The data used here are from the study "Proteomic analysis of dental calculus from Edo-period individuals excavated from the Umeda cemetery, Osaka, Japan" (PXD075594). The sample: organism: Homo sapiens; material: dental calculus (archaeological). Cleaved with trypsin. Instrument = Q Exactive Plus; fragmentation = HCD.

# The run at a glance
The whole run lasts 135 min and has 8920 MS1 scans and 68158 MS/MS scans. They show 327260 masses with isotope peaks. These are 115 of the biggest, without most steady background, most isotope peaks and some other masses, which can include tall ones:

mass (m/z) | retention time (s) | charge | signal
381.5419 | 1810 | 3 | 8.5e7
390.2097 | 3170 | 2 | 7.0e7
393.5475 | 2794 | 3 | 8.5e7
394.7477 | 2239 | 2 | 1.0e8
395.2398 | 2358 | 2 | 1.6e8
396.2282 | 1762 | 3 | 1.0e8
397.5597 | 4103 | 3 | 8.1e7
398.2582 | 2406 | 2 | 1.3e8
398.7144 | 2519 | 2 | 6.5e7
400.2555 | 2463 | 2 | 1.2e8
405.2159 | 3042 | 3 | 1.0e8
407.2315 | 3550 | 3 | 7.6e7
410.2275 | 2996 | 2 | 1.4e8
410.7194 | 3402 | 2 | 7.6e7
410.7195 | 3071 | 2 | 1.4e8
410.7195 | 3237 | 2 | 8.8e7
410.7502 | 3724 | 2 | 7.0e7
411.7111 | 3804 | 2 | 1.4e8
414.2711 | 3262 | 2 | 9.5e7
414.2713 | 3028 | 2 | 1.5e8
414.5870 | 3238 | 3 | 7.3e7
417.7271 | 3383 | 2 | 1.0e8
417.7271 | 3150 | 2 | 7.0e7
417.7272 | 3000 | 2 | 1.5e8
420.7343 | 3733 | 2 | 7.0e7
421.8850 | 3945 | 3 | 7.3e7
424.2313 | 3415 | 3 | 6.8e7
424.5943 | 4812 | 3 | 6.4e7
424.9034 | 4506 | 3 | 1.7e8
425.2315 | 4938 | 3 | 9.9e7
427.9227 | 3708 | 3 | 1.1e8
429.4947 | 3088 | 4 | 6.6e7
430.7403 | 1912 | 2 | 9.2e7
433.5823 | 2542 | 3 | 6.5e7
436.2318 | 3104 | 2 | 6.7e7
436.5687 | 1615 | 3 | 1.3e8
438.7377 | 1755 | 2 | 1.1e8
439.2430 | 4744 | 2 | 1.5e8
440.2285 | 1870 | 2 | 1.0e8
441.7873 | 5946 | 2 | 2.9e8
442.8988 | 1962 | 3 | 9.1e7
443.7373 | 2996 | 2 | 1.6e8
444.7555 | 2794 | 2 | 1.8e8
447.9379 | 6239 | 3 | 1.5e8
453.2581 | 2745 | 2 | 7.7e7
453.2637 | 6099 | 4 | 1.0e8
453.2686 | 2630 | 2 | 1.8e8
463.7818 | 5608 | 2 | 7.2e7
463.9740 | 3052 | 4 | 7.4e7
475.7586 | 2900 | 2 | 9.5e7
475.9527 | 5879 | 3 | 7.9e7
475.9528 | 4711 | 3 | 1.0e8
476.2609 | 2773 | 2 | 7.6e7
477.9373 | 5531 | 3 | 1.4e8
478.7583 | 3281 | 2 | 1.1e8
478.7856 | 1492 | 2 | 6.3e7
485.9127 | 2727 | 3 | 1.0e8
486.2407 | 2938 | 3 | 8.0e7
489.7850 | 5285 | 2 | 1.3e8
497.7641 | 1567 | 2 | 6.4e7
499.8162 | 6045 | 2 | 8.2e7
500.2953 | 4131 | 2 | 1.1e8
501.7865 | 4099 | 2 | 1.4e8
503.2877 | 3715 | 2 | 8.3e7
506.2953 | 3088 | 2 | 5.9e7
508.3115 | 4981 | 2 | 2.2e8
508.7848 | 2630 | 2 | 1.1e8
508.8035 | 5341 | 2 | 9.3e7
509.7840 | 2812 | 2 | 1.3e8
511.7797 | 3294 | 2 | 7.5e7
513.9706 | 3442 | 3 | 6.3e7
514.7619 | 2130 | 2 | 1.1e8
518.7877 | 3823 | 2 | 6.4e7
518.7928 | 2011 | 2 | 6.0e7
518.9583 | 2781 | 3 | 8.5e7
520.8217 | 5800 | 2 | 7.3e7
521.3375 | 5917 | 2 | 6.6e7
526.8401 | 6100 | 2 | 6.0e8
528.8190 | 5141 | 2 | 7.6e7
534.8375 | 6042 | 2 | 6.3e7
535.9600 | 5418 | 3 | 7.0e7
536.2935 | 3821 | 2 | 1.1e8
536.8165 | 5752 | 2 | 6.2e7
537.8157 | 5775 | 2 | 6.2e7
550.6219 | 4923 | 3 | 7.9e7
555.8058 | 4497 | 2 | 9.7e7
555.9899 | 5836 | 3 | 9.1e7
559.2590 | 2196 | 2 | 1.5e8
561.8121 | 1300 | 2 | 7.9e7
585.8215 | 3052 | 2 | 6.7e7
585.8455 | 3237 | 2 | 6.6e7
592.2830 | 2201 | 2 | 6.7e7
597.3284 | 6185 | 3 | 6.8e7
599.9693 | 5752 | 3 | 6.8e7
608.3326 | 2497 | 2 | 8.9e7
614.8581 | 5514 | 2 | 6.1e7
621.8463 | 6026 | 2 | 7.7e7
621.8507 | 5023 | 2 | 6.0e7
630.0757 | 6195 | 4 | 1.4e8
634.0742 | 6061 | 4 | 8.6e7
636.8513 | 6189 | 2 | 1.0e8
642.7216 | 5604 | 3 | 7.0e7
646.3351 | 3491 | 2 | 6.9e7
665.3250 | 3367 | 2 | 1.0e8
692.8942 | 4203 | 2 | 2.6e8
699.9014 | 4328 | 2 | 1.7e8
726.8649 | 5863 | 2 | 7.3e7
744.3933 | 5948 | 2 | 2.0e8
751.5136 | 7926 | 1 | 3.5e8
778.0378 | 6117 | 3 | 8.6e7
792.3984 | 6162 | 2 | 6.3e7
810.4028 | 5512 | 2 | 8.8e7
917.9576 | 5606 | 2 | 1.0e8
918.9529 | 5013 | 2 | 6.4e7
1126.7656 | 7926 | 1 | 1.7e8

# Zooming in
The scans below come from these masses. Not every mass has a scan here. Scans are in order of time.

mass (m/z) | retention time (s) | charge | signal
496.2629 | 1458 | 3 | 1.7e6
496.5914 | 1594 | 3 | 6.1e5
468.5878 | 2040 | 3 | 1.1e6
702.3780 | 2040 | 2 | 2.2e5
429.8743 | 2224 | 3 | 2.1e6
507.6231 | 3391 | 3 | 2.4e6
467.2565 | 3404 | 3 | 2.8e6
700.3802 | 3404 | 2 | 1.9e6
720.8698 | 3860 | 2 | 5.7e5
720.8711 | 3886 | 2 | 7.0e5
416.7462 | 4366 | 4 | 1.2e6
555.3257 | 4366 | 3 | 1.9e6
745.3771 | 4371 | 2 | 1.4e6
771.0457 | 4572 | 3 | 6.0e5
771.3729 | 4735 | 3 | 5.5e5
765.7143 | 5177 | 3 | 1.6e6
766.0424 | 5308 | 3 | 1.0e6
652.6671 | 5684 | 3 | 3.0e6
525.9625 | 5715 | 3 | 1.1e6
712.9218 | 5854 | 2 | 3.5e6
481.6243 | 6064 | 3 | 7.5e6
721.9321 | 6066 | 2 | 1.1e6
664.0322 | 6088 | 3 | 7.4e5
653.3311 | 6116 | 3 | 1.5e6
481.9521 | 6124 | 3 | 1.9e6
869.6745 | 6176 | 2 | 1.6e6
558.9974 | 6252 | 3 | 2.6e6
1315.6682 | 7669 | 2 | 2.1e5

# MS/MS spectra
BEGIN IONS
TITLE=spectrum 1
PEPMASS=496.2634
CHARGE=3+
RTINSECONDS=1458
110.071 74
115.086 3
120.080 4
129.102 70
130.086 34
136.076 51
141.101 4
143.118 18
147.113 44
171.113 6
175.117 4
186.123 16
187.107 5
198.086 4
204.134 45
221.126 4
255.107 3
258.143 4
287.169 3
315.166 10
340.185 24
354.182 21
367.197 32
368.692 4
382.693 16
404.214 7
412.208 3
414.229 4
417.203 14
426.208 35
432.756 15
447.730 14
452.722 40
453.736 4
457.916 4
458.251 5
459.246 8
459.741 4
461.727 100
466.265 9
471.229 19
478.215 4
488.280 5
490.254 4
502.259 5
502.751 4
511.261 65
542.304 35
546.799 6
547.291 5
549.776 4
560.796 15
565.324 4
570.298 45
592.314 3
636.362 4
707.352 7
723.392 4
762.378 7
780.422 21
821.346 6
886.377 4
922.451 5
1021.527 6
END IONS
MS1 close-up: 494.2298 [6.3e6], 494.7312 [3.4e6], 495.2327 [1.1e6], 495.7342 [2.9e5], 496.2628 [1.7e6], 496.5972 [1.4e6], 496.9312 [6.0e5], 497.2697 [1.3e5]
Ions assigned: 147.113 [y1] | 204.134 [y2] | 367.197 [y3] | 466.265 [y4] | 780.422 [y8] | 459.246 [y9^2+] | 471.229 [b4] | 570.298 [b5] | 707.352 [b6] | 354.182 [b6^2+] | 382.693 [b7^2+] | 426.208 [b8^2+] | 922.451 [b9] | 461.727 [b9^2+] | 511.261 [b10^2+] | 560.796 [b11^2+] | 129.102 [y1-H2O] | 130.086 [y1-NH3] | 186.123 [y2-H2O] | 187.107 [y2-NH3] | 255.107 [b2-NH3] | 417.203 [b8-H2O^2+] | 452.722 [b9-H2O^2+] | 502.259 [b10-H2O^2+] | 502.751 [b10-NH3^2+] | 542.304 [a5] | 490.254 [precursor-H2O^3+] | 143.118 [int(AV-CO)] | 171.113 [int(AV)] | 258.143 [int(SAV)] | 315.166 [int(GSAV)] | 110.071 [immonium H] | 136.076 [immonium Y]
Leading candidate: DRAQVHGSAVVYGK (99%)

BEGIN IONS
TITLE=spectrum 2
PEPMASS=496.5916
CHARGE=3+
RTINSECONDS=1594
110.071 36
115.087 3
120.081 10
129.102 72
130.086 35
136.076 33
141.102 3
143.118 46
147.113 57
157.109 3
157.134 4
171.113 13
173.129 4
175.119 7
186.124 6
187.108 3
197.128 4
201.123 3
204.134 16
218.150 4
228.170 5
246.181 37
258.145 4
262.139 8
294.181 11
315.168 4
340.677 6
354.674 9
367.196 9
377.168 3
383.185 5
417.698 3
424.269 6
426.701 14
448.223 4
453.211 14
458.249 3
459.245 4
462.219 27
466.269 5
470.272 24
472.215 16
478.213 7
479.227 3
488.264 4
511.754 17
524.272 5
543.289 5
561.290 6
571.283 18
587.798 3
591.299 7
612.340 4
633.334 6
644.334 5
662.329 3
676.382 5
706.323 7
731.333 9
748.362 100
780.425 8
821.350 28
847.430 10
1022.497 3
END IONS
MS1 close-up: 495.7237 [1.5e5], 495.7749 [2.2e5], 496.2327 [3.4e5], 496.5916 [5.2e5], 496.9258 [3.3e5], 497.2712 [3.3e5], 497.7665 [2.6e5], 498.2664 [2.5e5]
Compared with scan 1, the neutral mass is about 0.98 Da heavier. Recurring here: scan 1's y1, y2, y3, y4, y8 and y9^2+. Shifted by that mass, divided by the ion's charge: that scan's b4 to 472.215, b5 to 571.283, b6^2+ to 354.674, b7^2+ to 383.185, b8^2+ to 426.701.
Ions assigned: 147.113 [y1] | 204.134 [y2] | 367.196 [y3] | 466.269 [y4] | 780.425 [y8] | 459.245 [y9^2+] | 458.249 [y13^3+] | 472.215 [b4] | 571.283 [b5] | 354.674 [b6^2+] | 383.185 [b7^2+] | 426.701 [b8^2+] | 462.219 [b9^2+] | 1022.497 [b10] | 511.754 [b10^2+] | 561.290 [b11^2+] | 129.102 [y1-H2O] | 130.086 [y1-NH3] | 186.124 [y2-H2O] | 187.108 [y2-NH3] | 417.698 [b8-H2O^2+] | 453.211 [b9-H2O^2+] | 662.329 [b13-H2O^2+] | 543.289 [a5] | 143.118 [int(AV-CO)] | 171.113 [int(AV)] | 258.145 [int(SAV)] | 315.168 [int(GSAV)] | 110.071 [immonium H] | 136.076 [immonium Y]
Leading candidate: DRAQ(+0.98)VHGSAVVYGK (95%)

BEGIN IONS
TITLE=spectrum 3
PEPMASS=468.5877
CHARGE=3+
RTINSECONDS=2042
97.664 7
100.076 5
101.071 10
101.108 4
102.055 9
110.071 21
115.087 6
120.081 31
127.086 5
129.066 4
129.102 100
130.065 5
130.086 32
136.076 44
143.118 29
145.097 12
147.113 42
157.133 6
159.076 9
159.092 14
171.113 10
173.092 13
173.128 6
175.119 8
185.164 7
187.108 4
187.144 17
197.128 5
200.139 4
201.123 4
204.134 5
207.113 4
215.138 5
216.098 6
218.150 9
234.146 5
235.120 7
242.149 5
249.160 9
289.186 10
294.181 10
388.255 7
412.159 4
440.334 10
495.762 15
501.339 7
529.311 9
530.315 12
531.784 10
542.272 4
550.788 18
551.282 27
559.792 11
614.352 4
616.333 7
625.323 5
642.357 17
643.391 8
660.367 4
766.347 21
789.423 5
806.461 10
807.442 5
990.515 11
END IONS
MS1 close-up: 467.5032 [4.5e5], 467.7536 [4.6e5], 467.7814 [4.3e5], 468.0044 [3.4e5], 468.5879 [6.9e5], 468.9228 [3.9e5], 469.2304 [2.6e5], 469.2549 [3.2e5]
Ions assigned: 147.113 [y1] | 234.146 [y2] | 990.515 [y9] | 495.762 [y9^2+] | 559.792 [y10^2+] | 616.333 [y11^2+] | 173.092 [b2] | 129.102 [y1-H2O] | 130.086 [y1-NH3] | 159.092 [y3-H2O^2+] | 550.788 [y10-H2O^2+] | 551.282 [y10-NH3^2+] | 145.097 [a2] | 101.071 [immonium Q] | 101.108 [immonium K] | 102.055 [immonium E]
Leading candidate: ATIQGDEVRVTSK (90%)

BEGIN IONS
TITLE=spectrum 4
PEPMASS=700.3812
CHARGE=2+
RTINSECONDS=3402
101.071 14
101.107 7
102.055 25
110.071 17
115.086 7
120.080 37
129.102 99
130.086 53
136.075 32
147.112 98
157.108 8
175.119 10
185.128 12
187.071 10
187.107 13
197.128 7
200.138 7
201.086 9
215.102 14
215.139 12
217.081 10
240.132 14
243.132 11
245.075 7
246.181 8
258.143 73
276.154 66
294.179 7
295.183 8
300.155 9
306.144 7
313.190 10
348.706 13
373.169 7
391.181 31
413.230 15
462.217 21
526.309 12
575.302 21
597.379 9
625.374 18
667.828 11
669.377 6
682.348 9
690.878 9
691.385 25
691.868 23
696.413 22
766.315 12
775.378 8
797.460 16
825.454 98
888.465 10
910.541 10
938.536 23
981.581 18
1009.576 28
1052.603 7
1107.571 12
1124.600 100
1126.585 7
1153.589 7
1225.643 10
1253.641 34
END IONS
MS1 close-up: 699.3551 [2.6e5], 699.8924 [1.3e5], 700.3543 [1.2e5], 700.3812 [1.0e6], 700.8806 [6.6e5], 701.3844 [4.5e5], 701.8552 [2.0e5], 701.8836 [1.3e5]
Ions assigned: 147.112 [y1] | 276.154 [y2] | 391.181 [y3] | 462.217 [y4] | 575.302 [y5] | 775.378 [y7] | 526.309 [b5] | 625.374 [b6] | 313.190 [b6^2+] | 696.413 [b7] | 348.706 [b7^2+] | 825.454 [b8] | 413.230 [b8^2+] | 938.536 [b9] | 1009.576 [b10] | 1124.600 [b11] | 1253.641 [b12] | 129.102 [y1-H2O] | 130.086 [y1-NH3] | 258.143 [y2-H2O] | 373.169 [y3-H2O] | 1225.643 [y12-H2O] | 1107.571 [b11-NH3] | 597.379 [a6] | 797.460 [a8] | 910.541 [a9] | 981.581 [a10] | 691.868 [precursor-NH3^2+] | 185.128 [int(IA)] | 187.071 [int(AD)] | 201.086 [int(AE)] | 215.139 [int(EL-CO)] | 217.081 [int(DE-CO)] | 243.132 [int(EL)] | 245.075 [int(DE)] | 300.155 [int(VAE)] | 101.107 [immonium K] | 102.055 [immonium E]
Leading candidate: RIAANVAELADEK (99%)

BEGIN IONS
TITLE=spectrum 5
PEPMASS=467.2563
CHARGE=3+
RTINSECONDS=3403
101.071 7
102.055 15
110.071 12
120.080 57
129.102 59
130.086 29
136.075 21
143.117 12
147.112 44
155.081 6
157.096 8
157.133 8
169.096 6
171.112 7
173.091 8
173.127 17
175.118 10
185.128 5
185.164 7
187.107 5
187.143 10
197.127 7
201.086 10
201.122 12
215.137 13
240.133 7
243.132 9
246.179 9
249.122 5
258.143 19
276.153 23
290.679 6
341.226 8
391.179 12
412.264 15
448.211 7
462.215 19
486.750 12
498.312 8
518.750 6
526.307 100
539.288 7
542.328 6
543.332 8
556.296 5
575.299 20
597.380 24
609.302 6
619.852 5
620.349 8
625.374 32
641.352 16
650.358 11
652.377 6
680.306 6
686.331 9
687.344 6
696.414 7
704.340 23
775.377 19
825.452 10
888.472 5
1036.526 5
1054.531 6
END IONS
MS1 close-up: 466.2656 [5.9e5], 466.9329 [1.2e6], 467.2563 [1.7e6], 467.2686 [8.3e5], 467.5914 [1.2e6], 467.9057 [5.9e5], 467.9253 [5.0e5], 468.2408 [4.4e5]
Same neutral mass as scan 4, at another charge and at about the same time. The peaks in common include that scan's b7, b8, y1, y2, y3, y4, y5 and y7.
Ions assigned: 147.112 [y1] | 276.153 [y2] | 391.179 [y3] | 462.215 [y4] | 575.299 [y5] | 704.340 [y6] | 775.377 [y7] | 341.226 [b3] | 412.264 [b4] | 526.307 [b5] | 625.374 [b6] | 696.414 [b7] | 825.452 [b8] | 129.102 [y1-H2O] | 130.086 [y1-NH3] | 258.143 [y2-H2O] | 686.331 [y6-H2O] | 498.312 [a5] | 597.380 [a6] | 143.117 [int(VA-CO)] | 157.133 [int(IA-CO)] | 171.112 [int(VA)] | 173.091 [int(AE-CO)] | 185.128 [int(IA)] | 201.086 [int(AE)] | 215.137 [int(EL-CO)] | 243.132 [int(EL)] | 102.055 [immonium E]
Leading candidate: RIAANVAELADEK (99%)

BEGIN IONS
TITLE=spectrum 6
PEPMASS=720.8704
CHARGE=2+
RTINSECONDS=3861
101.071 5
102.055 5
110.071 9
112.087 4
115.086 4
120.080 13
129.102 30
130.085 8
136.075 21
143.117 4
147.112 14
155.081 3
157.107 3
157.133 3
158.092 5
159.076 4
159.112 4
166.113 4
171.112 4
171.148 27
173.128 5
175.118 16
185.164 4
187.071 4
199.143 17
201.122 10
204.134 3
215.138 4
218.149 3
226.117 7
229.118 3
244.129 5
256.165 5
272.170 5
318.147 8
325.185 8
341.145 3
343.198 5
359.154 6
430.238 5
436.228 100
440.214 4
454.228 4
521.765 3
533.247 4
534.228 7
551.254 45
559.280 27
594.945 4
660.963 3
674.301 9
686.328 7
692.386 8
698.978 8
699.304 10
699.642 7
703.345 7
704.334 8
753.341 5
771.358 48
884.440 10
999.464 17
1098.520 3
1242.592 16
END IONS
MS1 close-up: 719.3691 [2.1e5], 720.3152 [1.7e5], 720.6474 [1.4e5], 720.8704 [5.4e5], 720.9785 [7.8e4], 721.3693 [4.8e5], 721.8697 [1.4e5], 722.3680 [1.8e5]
Ions assigned: 175.118 [y1] | 272.170 [y2] | 430.238 [y4] | 559.280 [y5] | 674.301 [y6] | 771.358 [y7] | 884.440 [y8] | 999.464 [y9] | 1242.592 [y12] | 199.143 [b2] | 256.165 [b3] | 343.198 [b4] | 157.107 [y1-H2O] | 158.092 [y1-NH3] | 753.341 [y7-H2O] | 325.185 [b4-H2O] | 171.148 [a2] | 226.117 [int(VGS-H2O)] | 244.129 [int(VGS)] | 359.154 [int(GSVD)] | 102.055 [immonium E] | 112.087 [immonium R-NH3]
Leading candidate: VVGSVDLPDEGTPR (99%)

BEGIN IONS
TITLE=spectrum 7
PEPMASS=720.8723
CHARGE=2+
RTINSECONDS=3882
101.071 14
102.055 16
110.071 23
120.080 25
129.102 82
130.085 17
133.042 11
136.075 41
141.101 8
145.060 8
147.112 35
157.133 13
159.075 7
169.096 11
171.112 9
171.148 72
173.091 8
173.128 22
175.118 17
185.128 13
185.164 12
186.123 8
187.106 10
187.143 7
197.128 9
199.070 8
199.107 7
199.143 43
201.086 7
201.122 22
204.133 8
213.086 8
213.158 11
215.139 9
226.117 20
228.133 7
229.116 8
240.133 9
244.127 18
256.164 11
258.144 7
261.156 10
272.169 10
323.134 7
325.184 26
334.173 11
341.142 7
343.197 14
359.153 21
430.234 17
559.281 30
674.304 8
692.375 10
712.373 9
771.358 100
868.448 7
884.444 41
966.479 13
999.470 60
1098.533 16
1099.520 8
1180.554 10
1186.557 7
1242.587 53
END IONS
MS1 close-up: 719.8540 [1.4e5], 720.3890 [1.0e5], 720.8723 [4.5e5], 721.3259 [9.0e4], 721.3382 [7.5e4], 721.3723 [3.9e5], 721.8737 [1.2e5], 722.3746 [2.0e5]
Same precursor as scan 6 and at about the same time. Recurring here: scan 6's y2, y4, y5, y6, y7, y8, y9 and y12.
Ions assigned: 175.118 [y1] | 272.169 [y2] | 430.234 [y4] | 559.281 [y5] | 674.304 [y6] | 771.358 [y7] | 884.444 [y8] | 999.470 [y9] | 1098.533 [y10] | 1242.587 [y12] | 199.143 [b2] | 256.164 [b3] | 343.197 [b4] | 325.184 [b4-H2O] | 171.148 [a2] | 145.060 [int(GS)] | 159.075 [int(GT)] | 169.096 [int(SV-H2O)] | 171.112 [int(TP-CO)] | 187.106 [int(SV)] | 199.107 [int(TP)] | 201.122 [int(DL-CO)] | 213.086 [int(PD)] | 226.117 [int(VGS-H2O)] | 229.116 [int(DL)] | 244.127 [int(VGS)] | 359.153 [int(GSVD)] | 102.055 [immonium E]
Leading candidate: VVGSVDLPDEGTPR (99%)

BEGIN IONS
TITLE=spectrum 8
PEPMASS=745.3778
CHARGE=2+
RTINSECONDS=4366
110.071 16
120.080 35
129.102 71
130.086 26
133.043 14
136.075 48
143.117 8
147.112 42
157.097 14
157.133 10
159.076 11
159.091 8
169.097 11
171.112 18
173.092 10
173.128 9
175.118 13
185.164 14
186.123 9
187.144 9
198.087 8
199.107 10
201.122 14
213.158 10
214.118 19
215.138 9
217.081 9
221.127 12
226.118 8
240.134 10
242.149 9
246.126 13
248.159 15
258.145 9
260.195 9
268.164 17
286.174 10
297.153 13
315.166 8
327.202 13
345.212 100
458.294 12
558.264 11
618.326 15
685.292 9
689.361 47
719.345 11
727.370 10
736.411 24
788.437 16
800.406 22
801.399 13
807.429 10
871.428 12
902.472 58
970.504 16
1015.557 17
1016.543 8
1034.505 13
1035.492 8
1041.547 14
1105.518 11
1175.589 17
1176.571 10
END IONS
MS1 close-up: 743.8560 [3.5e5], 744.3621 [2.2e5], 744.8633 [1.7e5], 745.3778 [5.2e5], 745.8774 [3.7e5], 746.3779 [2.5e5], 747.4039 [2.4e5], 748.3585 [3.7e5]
Ions assigned: 147.112 [y1] | 248.159 [y2] | 345.212 [y3] | 458.294 [y4] | 618.326 [y5] | 689.361 [y6] | 788.437 [y7] | 902.472 [y8] | 1015.557 [y9] | 1175.589 [y10] | 157.097 [b2] | 214.118 [b3] | 315.166 [b4] | 130.086 [y1-NH3] | 327.202 [y3-H2O] | 297.153 [b4-H2O] | 685.292 [b7-NH3] | 129.102 [a2] | 186.123 [a3] | 143.117 [int(VA-CO)] | 159.076 [int(GT)] | 171.112 [int(VA)] | 199.107 [int(PT)] | 133.043 [immonium C(cam)]
Leading candidate: VGGTC(+57.02)INVAC(+57.02)IPTK (99%)

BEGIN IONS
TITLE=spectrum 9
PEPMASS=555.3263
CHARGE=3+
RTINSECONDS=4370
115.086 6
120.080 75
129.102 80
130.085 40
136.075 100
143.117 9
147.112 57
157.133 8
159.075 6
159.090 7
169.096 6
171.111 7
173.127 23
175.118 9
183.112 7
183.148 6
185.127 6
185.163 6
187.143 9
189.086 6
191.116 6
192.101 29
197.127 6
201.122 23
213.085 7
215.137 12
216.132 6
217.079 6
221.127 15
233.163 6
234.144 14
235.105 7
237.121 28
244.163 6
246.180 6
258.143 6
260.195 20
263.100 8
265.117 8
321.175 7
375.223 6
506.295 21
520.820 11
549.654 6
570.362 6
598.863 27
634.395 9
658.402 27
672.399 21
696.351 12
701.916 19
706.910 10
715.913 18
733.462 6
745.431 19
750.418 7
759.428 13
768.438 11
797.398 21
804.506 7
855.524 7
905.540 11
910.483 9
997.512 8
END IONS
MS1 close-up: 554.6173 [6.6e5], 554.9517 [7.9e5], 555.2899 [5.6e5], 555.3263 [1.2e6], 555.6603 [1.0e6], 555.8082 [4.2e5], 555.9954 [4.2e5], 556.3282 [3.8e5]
Ions assigned: 147.112 [y1] | 234.144 [y2] | 321.175 [y3] | 520.820 [b9^2+] | 598.863 [b11^2+] | 672.399 [b12^2+] | 715.913 [b13^2+] | 759.428 [b14^2+] | 129.102 [y1-H2O] | 130.085 [y1-NH3] | 216.132 [y2-H2O] | 706.910 [b13-H2O^2+] | 750.418 [b14-H2O^2+] | 143.117 [int(AV-CO)] | 157.133 [int(LA-CO)] | 169.096 [int(AP)] | 171.111 [int(AV)] | 185.127 [int(LA)] | 235.105 [int(FS)] | 120.080 [immonium F] | 136.075 [immonium Y]
Leading candidate: IRVYRLAPAVGFSSK (90%)

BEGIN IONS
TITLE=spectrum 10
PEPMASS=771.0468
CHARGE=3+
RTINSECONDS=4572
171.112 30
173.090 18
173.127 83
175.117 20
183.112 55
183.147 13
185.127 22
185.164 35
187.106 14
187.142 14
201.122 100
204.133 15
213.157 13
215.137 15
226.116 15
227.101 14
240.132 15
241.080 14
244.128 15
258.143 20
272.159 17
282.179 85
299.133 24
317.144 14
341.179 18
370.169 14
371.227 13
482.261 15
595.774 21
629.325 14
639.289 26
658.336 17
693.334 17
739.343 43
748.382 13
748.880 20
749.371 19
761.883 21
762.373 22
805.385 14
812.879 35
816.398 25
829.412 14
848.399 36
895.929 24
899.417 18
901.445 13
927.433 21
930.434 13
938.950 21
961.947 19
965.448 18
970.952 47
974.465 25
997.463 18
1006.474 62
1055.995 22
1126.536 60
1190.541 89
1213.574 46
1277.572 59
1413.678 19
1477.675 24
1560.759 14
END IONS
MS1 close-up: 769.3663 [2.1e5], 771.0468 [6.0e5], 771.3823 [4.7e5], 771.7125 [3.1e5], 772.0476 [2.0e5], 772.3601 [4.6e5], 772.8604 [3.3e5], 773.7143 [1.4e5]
Ions assigned: 693.334 [y5] | 1190.541 [y10] | 595.774 [y10^2+] | 1277.572 [y11] | 639.289 [y11^2+] | 1477.675 [y13] | 739.343 [y13^2+] | 812.879 [y14^2+] | 848.399 [y15^2+] | 927.433 [y17^2+] | 970.952 [y18^2+] | 1006.474 [y19^2+] | 1055.995 [y20^2+] | 201.122 [b2] | 371.227 [b4] | 258.143 [y2-H2O] | 829.412 [y7-CH4SO] | 1126.536 [y10-CH4SO] | 1213.574 [y11-CH4SO] | 1560.759 [y14-CH4SO] | 816.398 [y15-CH4SO^2+] | 938.950 [y18-CH4SO^2+] | 961.947 [y18-H2O^2+] | 974.465 [y19-CH4SO^2+] | 997.463 [y19-H2O^2+] | 183.112 [b2-H2O] | 282.179 [b3-H2O] | 173.127 [a2] | 171.112 [int(VA)] | 173.090 [int(TA)] | 227.101 [int(PE)] | 272.159 [int(TVA)] | 317.144 [int(ASGT)]
Leading candidate: VTVASGTAFSLSPEAAERM(+15.99)NEK (90%)

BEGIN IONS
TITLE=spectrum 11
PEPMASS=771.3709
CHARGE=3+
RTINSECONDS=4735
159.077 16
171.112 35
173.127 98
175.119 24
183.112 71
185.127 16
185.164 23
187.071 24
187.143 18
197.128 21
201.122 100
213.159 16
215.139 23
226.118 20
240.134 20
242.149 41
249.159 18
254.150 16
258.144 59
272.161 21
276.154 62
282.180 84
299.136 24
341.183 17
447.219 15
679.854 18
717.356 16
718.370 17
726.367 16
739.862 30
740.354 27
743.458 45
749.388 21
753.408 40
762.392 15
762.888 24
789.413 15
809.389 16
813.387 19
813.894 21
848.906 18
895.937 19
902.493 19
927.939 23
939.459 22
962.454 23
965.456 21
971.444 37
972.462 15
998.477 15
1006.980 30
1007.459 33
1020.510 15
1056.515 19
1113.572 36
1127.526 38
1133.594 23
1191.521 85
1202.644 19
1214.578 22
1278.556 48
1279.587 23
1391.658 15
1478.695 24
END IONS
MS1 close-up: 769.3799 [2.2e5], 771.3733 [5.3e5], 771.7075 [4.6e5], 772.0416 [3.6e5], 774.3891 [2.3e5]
Relative to scan 10, the neutral mass is about 0.97 Da heavier. Shared peaks include scan 10's b2. Shifted by that mass, divided by the ion's charge: scan 10's y10 to 1191.521, y11 to 1278.556, y17^2+ to 927.939, y18^2+ to 971.444, y19^2+ to 1006.980.
Ions assigned: 276.154 [y2] | 965.456 [y8] | 1191.521 [y10] | 1278.556 [y11] | 1391.658 [y12] | 1478.695 [y13] | 739.862 [y13^2+] | 813.387 [y14^2+] | 848.906 [y15^2+] | 927.939 [y17^2+] | 971.444 [y18^2+] | 1006.980 [y19^2+] | 1056.515 [y20^2+] | 201.122 [b2] | 258.144 [y2-H2O] | 1214.578 [y11-CH4SO] | 895.937 [y17-CH4SO^2+] | 939.459 [y18-CH4SO^2+] | 962.454 [y18-H2O^2+] | 998.477 [y19-NH3^2+] | 183.112 [b2-H2O] | 282.180 [b3-H2O] | 173.127 [a2] | 159.077 [int(AS)] | 254.150 [int(TVA-H2O)] | 272.161 [int(TVA)] | 813.894 [y14^2+ 13C]
Leading candidate: VTVASGTAFSLSPEAAERM(+15.99)N(+0.98)EK (90%)

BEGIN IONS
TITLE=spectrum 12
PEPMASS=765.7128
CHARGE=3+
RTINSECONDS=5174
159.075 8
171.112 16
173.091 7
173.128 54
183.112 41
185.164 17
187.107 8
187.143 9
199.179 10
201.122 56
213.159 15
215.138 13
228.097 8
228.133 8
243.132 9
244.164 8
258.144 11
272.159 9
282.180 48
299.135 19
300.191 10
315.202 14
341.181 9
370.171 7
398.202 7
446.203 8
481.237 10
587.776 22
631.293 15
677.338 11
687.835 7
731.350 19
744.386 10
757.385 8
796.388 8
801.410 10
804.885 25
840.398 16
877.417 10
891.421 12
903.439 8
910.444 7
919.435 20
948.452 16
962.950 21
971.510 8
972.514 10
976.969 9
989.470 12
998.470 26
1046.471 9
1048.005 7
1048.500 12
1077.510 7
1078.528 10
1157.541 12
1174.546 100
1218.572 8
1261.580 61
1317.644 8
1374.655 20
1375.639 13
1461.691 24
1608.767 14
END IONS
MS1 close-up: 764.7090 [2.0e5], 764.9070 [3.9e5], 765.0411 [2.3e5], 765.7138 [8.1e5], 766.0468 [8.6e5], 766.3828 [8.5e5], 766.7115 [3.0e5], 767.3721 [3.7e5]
Against scan 10, this peptide measures about 16.00 Da lighter. Shared peaks include scan 10's b2. Shifted by that mass, divided by the ion's charge: scan 10's y5 to 677.338, y10 to 1174.546, y10^2+ to 587.776, y11 to 1261.580, y11^2+ to 631.293.
Ions assigned: 677.338 [y5] | 877.417 [y7] | 948.452 [y8] | 1174.546 [y10] | 587.776 [y10^2+] | 1261.580 [y11] | 631.293 [y11^2+] | 1374.655 [y12] | 687.835 [y12^2+] | 1461.691 [y13] | 731.350 [y13^2+] | 1608.767 [y14] | 804.885 [y14^2+] | 840.398 [y15^2+] | 919.435 [y17^2+] | 962.950 [y18^2+] | 998.470 [y19^2+] | 1048.005 [y20^2+] | 201.122 [b2] | 300.191 [b3] | 258.144 [y2-H2O] | 989.470 [y19-H2O^2+] | 183.112 [b2-H2O] | 282.180 [b3-H2O] | 173.128 [a2] | 159.075 [int(AS)] | 171.112 [int(VA)] | 173.091 [int(TA)] | 272.159 [int(TVA)] | 1048.500 [y20^2+ 13C]
Leading candidate: VTVASGTAFSLSPEAAERMNEK (99%)

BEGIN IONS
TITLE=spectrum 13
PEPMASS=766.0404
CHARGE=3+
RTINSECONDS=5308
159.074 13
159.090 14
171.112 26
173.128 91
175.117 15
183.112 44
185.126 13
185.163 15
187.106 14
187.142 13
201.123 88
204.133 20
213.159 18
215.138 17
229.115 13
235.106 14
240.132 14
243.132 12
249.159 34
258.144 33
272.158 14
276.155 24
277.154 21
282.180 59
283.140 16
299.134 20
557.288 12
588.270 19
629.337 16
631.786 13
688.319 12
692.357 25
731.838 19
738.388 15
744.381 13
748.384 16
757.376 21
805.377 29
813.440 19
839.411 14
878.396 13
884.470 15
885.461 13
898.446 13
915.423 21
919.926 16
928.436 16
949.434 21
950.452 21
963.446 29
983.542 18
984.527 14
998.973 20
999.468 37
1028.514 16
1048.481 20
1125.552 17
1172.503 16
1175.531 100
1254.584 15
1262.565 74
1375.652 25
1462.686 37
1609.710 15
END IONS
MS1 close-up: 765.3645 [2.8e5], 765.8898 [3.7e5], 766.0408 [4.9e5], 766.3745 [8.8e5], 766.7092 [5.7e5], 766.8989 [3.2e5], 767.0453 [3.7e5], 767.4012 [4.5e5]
Compared with scan 12, the neutral mass is about 0.98 Da heavier. Shared peaks include scan 12's b2. Moved by the same mass, divided by the ion's charge: scan 12's y7 to 878.396, y8 to 949.434, y10 to 1175.531, y10^2+ to 588.270, y11 to 1262.565.
Ions assigned: 276.155 [y2] | 878.396 [y7] | 949.434 [y8] | 1175.531 [y10] | 588.270 [y10^2+] | 1262.565 [y11] | 631.786 [y11^2+] | 1375.652 [y12] | 688.319 [y12^2+] | 1462.686 [y13] | 731.838 [y13^2+] | 805.377 [y14^2+] | 919.926 [y17^2+] | 963.446 [y18^2+] | 998.973 [y19^2+] | 201.123 [b2] | 258.144 [y2-H2O] | 183.112 [b2-H2O] | 282.180 [b3-H2O] | 173.128 [a2] | 159.074 [int(AS)] | 171.112 [int(VA)] | 235.106 [int(FS)] | 272.158 [int(TVA)] | 999.468 [y19^2+ 13C]
Leading candidate: VTVASGTAFSLSPEAAERMN(+0.98)EK (90%)

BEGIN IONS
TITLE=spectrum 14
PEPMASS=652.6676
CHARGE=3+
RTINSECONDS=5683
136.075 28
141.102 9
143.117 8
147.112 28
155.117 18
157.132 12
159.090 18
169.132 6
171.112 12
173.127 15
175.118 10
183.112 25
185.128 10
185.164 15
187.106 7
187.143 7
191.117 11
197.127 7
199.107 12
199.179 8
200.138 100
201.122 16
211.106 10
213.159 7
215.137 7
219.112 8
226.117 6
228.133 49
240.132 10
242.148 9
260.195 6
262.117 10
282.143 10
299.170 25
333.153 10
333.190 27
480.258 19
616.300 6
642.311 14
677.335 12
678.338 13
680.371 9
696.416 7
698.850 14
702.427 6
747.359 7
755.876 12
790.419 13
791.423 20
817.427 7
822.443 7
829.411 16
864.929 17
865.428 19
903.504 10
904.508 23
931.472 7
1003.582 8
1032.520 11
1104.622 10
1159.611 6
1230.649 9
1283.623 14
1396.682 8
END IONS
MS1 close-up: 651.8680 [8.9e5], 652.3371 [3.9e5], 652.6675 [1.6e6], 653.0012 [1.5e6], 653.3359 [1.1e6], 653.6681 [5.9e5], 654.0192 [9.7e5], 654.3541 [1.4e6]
Ions assigned: 147.112 [y1] | 333.190 [y2] | 480.258 [y3] | 680.371 [y5] | 817.427 [y6] | 931.472 [y7] | 1032.520 [y8] | 1283.623 [y11] | 642.311 [y11^2+] | 698.850 [y12^2+] | 755.876 [y13^2+] | 829.411 [y14^2+] | 864.929 [y15^2+] | 228.133 [b2] | 299.170 [b3] | 747.359 [y13-NH3^2+] | 211.106 [b2-NH3] | 282.143 [b3-NH3] | 200.138 [a2] | 143.117 [int(LG-CO)] | 157.132 [int(LA-CO)] | 171.112 [int(LG)] | 173.127 [int(SI-CO)] | 183.112 [int(SI-H2O)] | 185.128 [int(LA)] | 191.117 [int(AF-CO)] | 201.122 [int(SI)] | 219.112 [int(AF)] | 262.117 [int(FN)] | 333.153 [int(AFN)] | 159.090 [immonium W] | 865.428 [y15^2+ 13C]
Leading candidate: NLAFNLGGHTNHSIFWK (99%)

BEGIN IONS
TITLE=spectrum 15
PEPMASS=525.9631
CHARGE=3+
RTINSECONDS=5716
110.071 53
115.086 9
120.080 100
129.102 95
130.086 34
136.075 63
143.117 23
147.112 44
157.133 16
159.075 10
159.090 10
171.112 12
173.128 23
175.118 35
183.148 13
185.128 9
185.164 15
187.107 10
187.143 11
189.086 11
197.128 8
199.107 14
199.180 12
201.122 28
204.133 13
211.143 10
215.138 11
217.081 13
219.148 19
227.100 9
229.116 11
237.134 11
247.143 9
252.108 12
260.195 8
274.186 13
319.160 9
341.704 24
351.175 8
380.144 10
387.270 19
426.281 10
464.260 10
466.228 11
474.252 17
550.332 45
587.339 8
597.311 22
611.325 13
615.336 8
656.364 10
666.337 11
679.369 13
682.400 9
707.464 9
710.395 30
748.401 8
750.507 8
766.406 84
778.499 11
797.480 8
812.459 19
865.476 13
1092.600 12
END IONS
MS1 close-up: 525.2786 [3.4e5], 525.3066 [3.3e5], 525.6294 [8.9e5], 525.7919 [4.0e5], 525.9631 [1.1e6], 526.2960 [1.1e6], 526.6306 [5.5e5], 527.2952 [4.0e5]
Ions assigned: 175.118 [y1] | 274.186 [y2] | 387.270 [y3] | 550.332 [y4] | 679.369 [y5] | 766.406 [y6] | 865.476 [y7] | 1092.600 [y9] | 615.336 [y10^2+] | 247.143 [b2] | 597.311 [b5] | 710.395 [b6] | 748.401 [y6-H2O] | 219.148 [a2] | 682.400 [a6] | 187.107 [int(VS)] | 189.086 [int(SE-CO)] | 217.081 [int(SE)] | 237.134 [int(VH)] | 252.108 [int(HN)] | 351.175 [int(VHN)] | 380.144 [int(SEY)] | 464.260 [int(VHNL)] | 110.071 [immonium H] | 120.080 [immonium F] | 136.075 [immonium Y]
Leading candidate: VFVHNLVSEYIVR as its M+1 isotope (99%)

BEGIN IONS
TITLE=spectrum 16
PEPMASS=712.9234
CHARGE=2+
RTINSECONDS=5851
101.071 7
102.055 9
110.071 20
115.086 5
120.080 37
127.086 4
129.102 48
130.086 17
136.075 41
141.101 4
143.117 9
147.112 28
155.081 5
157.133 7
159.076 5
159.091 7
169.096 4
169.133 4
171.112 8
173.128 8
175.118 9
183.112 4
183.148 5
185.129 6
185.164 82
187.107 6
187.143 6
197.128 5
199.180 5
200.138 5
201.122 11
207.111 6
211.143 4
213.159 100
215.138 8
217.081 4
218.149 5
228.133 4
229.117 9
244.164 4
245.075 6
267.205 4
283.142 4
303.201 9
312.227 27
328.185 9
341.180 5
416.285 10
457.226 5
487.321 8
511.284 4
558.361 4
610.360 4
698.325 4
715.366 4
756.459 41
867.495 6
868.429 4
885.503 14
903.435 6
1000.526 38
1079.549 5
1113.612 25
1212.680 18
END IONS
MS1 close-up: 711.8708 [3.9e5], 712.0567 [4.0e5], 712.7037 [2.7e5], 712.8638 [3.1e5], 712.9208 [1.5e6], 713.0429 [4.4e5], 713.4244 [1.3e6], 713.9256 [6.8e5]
Ions assigned: 147.112 [y1] | 303.201 [y3] | 416.285 [y4] | 487.321 [y5] | 558.361 [y6] | 756.459 [y8] | 885.503 [y9] | 1000.526 [y10] | 1113.612 [y11] | 1212.680 [y12] | 213.159 [b2] | 312.227 [b3] | 129.102 [y1-H2O] | 130.086 [y1-NH3] | 185.164 [a2] | 143.117 [int(LG-CO)] | 157.133 [int(AL-CO)] | 171.112 [int(LG)] | 185.129 [int(AL)] | 201.122 [int(LD-CO)] | 217.081 [int(DE-CO)] | 229.117 [int(LD)] | 245.075 [int(DE)] | 328.185 [int(VLD)] | 341.180 [int(PTAA)] | 457.226 [int(VLDE)] | 511.284 [int(PTAALG)] | 102.055 [immonium E]
Leading candidate: VIVLDEPTAALGVK (99%)

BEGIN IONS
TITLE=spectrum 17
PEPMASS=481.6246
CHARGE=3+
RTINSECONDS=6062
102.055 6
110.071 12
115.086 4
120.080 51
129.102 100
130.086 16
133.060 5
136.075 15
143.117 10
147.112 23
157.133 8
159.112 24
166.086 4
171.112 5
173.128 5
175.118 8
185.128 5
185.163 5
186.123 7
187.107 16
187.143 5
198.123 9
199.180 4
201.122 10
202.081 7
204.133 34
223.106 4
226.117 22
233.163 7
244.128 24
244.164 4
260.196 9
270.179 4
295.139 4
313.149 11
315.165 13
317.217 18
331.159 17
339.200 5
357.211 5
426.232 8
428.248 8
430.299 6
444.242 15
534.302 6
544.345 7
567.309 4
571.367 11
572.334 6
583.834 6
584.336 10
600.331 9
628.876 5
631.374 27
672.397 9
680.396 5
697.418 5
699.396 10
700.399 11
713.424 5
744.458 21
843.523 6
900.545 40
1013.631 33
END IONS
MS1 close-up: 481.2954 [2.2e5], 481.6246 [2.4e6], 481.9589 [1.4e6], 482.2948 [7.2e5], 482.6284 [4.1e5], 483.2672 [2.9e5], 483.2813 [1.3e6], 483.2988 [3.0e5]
Ions assigned: 147.112 [y1] | 204.133 [y2] | 317.217 [y3] | 159.112 [y3^2+] | 430.299 [y4] | 544.345 [y5] | 631.374 [y6] | 744.458 [y7] | 843.523 [y8] | 900.545 [y9] | 1013.631 [y10] | 571.367 [y11^2+] | 628.876 [y12^2+] | 672.397 [y13^2+] | 187.107 [b2] | 600.331 [b6] | 699.396 [b7] | 129.102 [y1-H2O] | 130.086 [y1-NH3] | 186.123 [y2-H2O] | 572.334 [a6] | 270.179 [int(LGV)] | 313.149 [int(SDK-H2O)] | 315.165 [int(ISN)] | 331.159 [int(SDK)] | 357.211 [int(DKL)] | 428.248 [int(ISNL)] | 444.242 [int(SDKL)]
Leading candidate: VSDKLGVISNLLGK (99%)

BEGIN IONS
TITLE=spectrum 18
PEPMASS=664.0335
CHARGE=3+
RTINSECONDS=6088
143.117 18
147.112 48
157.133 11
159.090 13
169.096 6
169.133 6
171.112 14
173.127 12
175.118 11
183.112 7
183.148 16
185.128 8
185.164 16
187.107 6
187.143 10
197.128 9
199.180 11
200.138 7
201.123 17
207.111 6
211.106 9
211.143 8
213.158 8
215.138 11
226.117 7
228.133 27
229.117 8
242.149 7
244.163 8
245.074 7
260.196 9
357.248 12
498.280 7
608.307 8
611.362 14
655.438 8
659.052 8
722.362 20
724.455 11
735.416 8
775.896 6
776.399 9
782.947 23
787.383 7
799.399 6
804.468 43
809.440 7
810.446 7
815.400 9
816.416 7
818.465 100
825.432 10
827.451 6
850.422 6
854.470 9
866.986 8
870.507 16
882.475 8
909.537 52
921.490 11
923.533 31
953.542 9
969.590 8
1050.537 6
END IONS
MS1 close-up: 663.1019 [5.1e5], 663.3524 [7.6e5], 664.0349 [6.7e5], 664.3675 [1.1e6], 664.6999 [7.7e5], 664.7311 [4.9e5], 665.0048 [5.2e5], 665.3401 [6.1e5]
Ions assigned: 147.112 [y1] | 870.507 [y8] | 969.590 [y9] | 775.896 [y14^2+] | 825.432 [y15^2+] | 228.133 [b2] | 201.123 [y2-NH3] | 816.416 [y15-H2O^2+] | 211.106 [b2-NH3] | 200.138 [a2] | 776.399 [y14^2+ 13C]
Leading candidate: VQIVGDDFFVTNPARLAK (80%)

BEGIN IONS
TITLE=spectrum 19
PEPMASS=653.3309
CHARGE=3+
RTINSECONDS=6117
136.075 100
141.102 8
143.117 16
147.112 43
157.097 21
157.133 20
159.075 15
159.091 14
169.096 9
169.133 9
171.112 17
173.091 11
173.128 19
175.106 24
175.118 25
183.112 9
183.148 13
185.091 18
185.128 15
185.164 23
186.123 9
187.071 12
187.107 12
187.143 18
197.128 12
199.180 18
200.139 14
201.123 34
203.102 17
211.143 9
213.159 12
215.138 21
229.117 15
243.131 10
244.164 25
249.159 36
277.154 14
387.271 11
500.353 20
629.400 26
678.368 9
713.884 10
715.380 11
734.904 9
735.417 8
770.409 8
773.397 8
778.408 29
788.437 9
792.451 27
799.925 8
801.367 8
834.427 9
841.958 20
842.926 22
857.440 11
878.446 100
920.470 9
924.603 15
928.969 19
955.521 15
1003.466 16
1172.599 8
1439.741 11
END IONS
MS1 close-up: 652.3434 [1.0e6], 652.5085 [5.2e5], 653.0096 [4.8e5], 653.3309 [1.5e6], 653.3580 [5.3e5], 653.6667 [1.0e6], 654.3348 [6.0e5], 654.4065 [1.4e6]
Ions assigned: 175.118 [y1] | 387.271 [y3] | 500.353 [y4] | 629.400 [y5] | 792.451 [y6] | 955.521 [y7] | 713.884 [y11^2+] | 778.408 [y12^2+] | 842.926 [y13^2+] | 878.446 [y14^2+] | 928.969 [y15^2+] | 203.102 [b2] | 1003.466 [b9] | 185.091 [b2-H2O] | 175.106 [a2] | 169.096 [int(VS-H2O)] | 173.091 [int(TA)] | 185.164 [int(LV-CO)] | 187.107 [int(VS)] | 213.159 [int(LV)] | 215.138 [int(EL-CO)] | 243.131 [int(EL)] | 136.075 [immonium Y]
Leading candidate: TTAEERVSEYYELLVR (99%)

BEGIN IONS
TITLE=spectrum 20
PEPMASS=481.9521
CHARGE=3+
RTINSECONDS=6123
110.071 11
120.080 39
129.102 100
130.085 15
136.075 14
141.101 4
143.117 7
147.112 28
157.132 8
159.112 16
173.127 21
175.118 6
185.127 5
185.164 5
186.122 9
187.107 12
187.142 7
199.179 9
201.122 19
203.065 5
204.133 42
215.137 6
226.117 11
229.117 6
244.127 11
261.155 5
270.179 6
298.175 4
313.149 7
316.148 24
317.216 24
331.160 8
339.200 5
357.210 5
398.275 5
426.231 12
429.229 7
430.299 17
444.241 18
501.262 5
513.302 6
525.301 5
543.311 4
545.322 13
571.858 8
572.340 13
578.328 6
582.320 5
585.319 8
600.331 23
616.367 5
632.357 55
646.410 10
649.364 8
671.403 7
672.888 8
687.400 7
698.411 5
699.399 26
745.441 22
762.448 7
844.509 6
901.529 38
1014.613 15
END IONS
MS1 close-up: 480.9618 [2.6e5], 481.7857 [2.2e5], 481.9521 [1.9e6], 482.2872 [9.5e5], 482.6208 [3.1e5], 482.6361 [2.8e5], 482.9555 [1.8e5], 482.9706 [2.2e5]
Relative to scan 17, the neutral mass is about 0.98 Da heavier. Shared peaks include scan 17's b2, b6, b7, y1, y2, y3, y3^2+ and y4. Moved by the same mass: that scan's y5 to 545.322, y6 to 632.357, y7 to 745.441, y8 to 844.509, y9 to 901.529.
Ions assigned: 147.112 [y1] | 204.133 [y2] | 317.216 [y3] | 159.112 [y3^2+] | 430.299 [y4] | 545.322 [y5] | 632.357 [y6] | 745.441 [y7] | 844.509 [y8] | 901.529 [y9] | 1014.613 [y10] | 571.858 [y11^2+] | 672.888 [y13^2+] | 187.107 [b2] | 543.311 [b5] | 600.331 [b6] | 699.399 [b7] | 649.364 [b13^2+] | 129.102 [y1-H2O] | 130.085 [y1-NH3] | 186.122 [y2-H2O] | 525.301 [b5-H2O] | 582.320 [b6-H2O] | 572.340 [a6] | 671.403 [a7] | 173.127 [int(IS-CO)] | 201.122 [int(IS)] | 203.065 [int(SD)] | 229.117 [int(N(+0.98)L)] | 244.127 [int(DK)] | 270.179 [int(LGV)] | 313.149 [int(SDK-H2O)] | 316.148 [int(ISN(+0.98))] | 331.160 [int(SDK)] | 357.210 [int(DKL)] | 398.275 [int(KLGV)] | 429.229 [int(ISN(+0.98)L)] | 444.241 [int(SDKL)]
Leading candidate: VSDKLGVISN(+0.98)LLGK (99%)

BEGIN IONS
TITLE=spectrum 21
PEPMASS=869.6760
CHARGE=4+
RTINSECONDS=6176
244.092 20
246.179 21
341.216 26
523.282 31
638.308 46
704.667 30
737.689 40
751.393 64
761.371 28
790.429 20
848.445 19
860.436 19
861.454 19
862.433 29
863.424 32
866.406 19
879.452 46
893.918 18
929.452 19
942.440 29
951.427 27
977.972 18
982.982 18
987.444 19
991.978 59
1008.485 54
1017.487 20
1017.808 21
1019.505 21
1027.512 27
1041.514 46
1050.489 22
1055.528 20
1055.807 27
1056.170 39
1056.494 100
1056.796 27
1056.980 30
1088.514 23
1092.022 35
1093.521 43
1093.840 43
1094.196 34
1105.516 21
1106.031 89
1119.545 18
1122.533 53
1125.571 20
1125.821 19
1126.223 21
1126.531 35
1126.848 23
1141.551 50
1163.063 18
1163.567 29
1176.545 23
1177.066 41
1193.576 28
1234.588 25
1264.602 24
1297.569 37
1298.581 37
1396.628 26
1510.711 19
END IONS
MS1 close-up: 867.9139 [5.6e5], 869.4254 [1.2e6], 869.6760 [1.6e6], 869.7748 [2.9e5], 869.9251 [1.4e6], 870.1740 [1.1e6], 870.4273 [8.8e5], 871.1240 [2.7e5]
Ions assigned: 246.179 [y2] | 523.282 [y4] | 638.308 [y5] | 751.393 [y6] | 879.452 [y7] | 1008.485 [y8] | 1122.533 [y9] | 1193.576 [y10] | 1264.602 [y11] | 1017.487 [y27^3+] | 1055.807 [y28^3+] | 1093.521 [y29^3+] | 991.978 [b18^2+] | 1041.514 [b19^2+] | 1106.031 [b20^2+] | 737.689 [b20^3+] | 1141.551 [b21^2+] | 761.371 [b21^3+] | 1177.066 [b22^2+] | 861.454 [y7-H2O] | 862.433 [y7-NH3] | 1105.516 [y9-NH3] | 1176.545 [y10-NH3] | 982.982 [b18-H2O^2+] | 244.092 [int(NE)]
Leading candidate: VPIDSEMRGMWGPRPTATVEAANEQLDNYVK as its M+1 isotope (90%)

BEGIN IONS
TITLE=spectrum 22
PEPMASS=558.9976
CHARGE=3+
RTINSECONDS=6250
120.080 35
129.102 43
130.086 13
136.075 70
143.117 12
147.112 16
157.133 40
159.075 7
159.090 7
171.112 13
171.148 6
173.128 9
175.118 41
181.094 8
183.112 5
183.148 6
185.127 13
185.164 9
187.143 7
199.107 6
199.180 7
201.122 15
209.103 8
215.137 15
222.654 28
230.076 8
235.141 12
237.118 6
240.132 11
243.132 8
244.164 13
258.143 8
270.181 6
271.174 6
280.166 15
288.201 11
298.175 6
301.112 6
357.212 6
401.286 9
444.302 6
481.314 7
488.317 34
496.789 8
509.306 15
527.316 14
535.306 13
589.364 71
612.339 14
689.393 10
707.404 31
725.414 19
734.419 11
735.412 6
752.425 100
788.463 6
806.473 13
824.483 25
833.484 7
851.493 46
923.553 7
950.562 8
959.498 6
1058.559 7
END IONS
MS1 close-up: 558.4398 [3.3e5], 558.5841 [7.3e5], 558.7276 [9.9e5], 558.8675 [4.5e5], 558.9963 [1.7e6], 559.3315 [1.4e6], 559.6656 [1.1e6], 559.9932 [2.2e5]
Ions assigned: 175.118 [y1] | 288.201 [y2] | 401.286 [y3] | 488.317 [y4] | 589.364 [y5] | 752.425 [y6] | 851.493 [y7] | 950.562 [y8] | 258.143 [b2] | 527.316 [b5] | 725.414 [b7] | 824.483 [b8] | 923.553 [b9] | 271.174 [y2-NH3] | 734.419 [y6-H2O] | 833.484 [y7-H2O] | 240.132 [b2-H2O] | 509.306 [b5-H2O] | 707.404 [b7-H2O] | 806.473 [b8-H2O] | 143.117 [int(GI-CO)] | 171.112 [int(GI)] | 173.128 [int(TV-CO)] | 181.094 [int(PT-H2O)] | 183.112 [int(TV-H2O)] | 199.107 [int(PT)] | 201.122 [int(TV)] | 270.181 [int(GIV)] | 280.166 [int(VPT-H2O)] | 298.175 [int(VPT)] | 136.075 [immonium Y]
Leading candidate: EKGIVPTVVYTSLLR (99%)

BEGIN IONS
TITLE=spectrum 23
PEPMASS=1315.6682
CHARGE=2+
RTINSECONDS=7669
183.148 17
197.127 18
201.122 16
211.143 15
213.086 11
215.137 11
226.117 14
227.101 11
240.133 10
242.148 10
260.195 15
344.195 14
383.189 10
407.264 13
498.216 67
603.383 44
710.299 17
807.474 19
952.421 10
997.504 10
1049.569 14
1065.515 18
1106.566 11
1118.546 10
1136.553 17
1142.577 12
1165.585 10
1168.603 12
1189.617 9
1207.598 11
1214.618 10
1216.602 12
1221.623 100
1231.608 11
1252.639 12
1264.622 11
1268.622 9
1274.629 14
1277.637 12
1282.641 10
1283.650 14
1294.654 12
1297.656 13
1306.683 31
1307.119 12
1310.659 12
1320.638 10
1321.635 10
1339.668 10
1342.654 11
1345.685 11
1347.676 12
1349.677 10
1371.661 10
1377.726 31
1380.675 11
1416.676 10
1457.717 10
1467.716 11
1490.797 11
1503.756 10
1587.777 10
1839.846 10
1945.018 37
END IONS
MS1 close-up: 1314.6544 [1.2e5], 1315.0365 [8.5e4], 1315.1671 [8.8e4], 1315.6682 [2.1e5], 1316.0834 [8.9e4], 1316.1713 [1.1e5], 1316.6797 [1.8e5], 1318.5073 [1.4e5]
Ions assigned: 260.195 [y2] | 407.264 [y3] | 603.383 [y5] | 807.474 [y7] | 1306.683 [y12] | 1377.726 [y13] | 1490.797 [y14] | 1945.018 [y18] | 1221.623 [y23^2+] | 383.189 [b4] | 1307.119 [precursor-NH3^2+] | 242.148 [int(IAG)] | 344.195 [int(FPV)] | 498.216 [int(PPSTD)]
Leading candidate: STPPSTDPDELIAGAEEIGFPVFIK (90%)

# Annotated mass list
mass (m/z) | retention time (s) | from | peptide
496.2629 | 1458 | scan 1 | DRAQVHGSAVVYGK
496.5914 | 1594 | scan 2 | DRAQ(+0.98)VHGSAVVYGK
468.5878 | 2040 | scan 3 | ATIQGDEVRVTSK
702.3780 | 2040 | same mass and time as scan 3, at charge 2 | ATIQGDEVRVTSK
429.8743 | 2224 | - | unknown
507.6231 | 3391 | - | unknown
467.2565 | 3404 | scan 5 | RIAANVAELADEK
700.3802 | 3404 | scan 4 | RIAANVAELADEK
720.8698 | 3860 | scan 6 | VVGSVDLPDEGTPR
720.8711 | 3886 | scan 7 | VVGSVDLPDEGTPR
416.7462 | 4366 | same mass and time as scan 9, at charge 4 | IRVYRLAPAVGFSSK
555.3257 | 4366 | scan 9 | IRVYRLAPAVGFSSK
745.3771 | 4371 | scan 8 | VGGTC(+57.02)INVAC(+57.02)IPTK
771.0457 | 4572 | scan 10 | VTVASGTAFSLSPEAAERM(+15.99)NEK
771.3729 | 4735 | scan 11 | VTVASGTAFSLSPEAAERM(+15.99)N(+0.98)EK
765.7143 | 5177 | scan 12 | VTVASGTAFSLSPEAAERMNEK
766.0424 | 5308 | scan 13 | VTVASGTAFSLSPEAAERMN(+0.98)EK
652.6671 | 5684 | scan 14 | NLAFNLGGHTNHSIFWK
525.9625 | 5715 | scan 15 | VFVHNLVSEYIVR as its M+1 isotope
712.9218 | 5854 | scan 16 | VIVLDEPTAALGVK
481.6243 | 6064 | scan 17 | VSDKLGVISNLLGK
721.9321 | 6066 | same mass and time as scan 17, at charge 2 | VSDKLGVISNLLGK
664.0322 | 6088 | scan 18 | VQIVGDDFFVTNPARLAK (uncertain)
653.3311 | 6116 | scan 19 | TTAEERVSEYYELLVR
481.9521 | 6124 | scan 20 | VSDKLGVISN(+0.98)LLGK
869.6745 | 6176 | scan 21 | VPIDSEMRGMWGPRPTATVEAANEQLDNYVK as its M+1 isotope
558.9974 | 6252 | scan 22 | EKGIVPTVVYTSLLR
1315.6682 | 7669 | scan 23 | STPPSTDPDELIAGAEEIGFPVFIK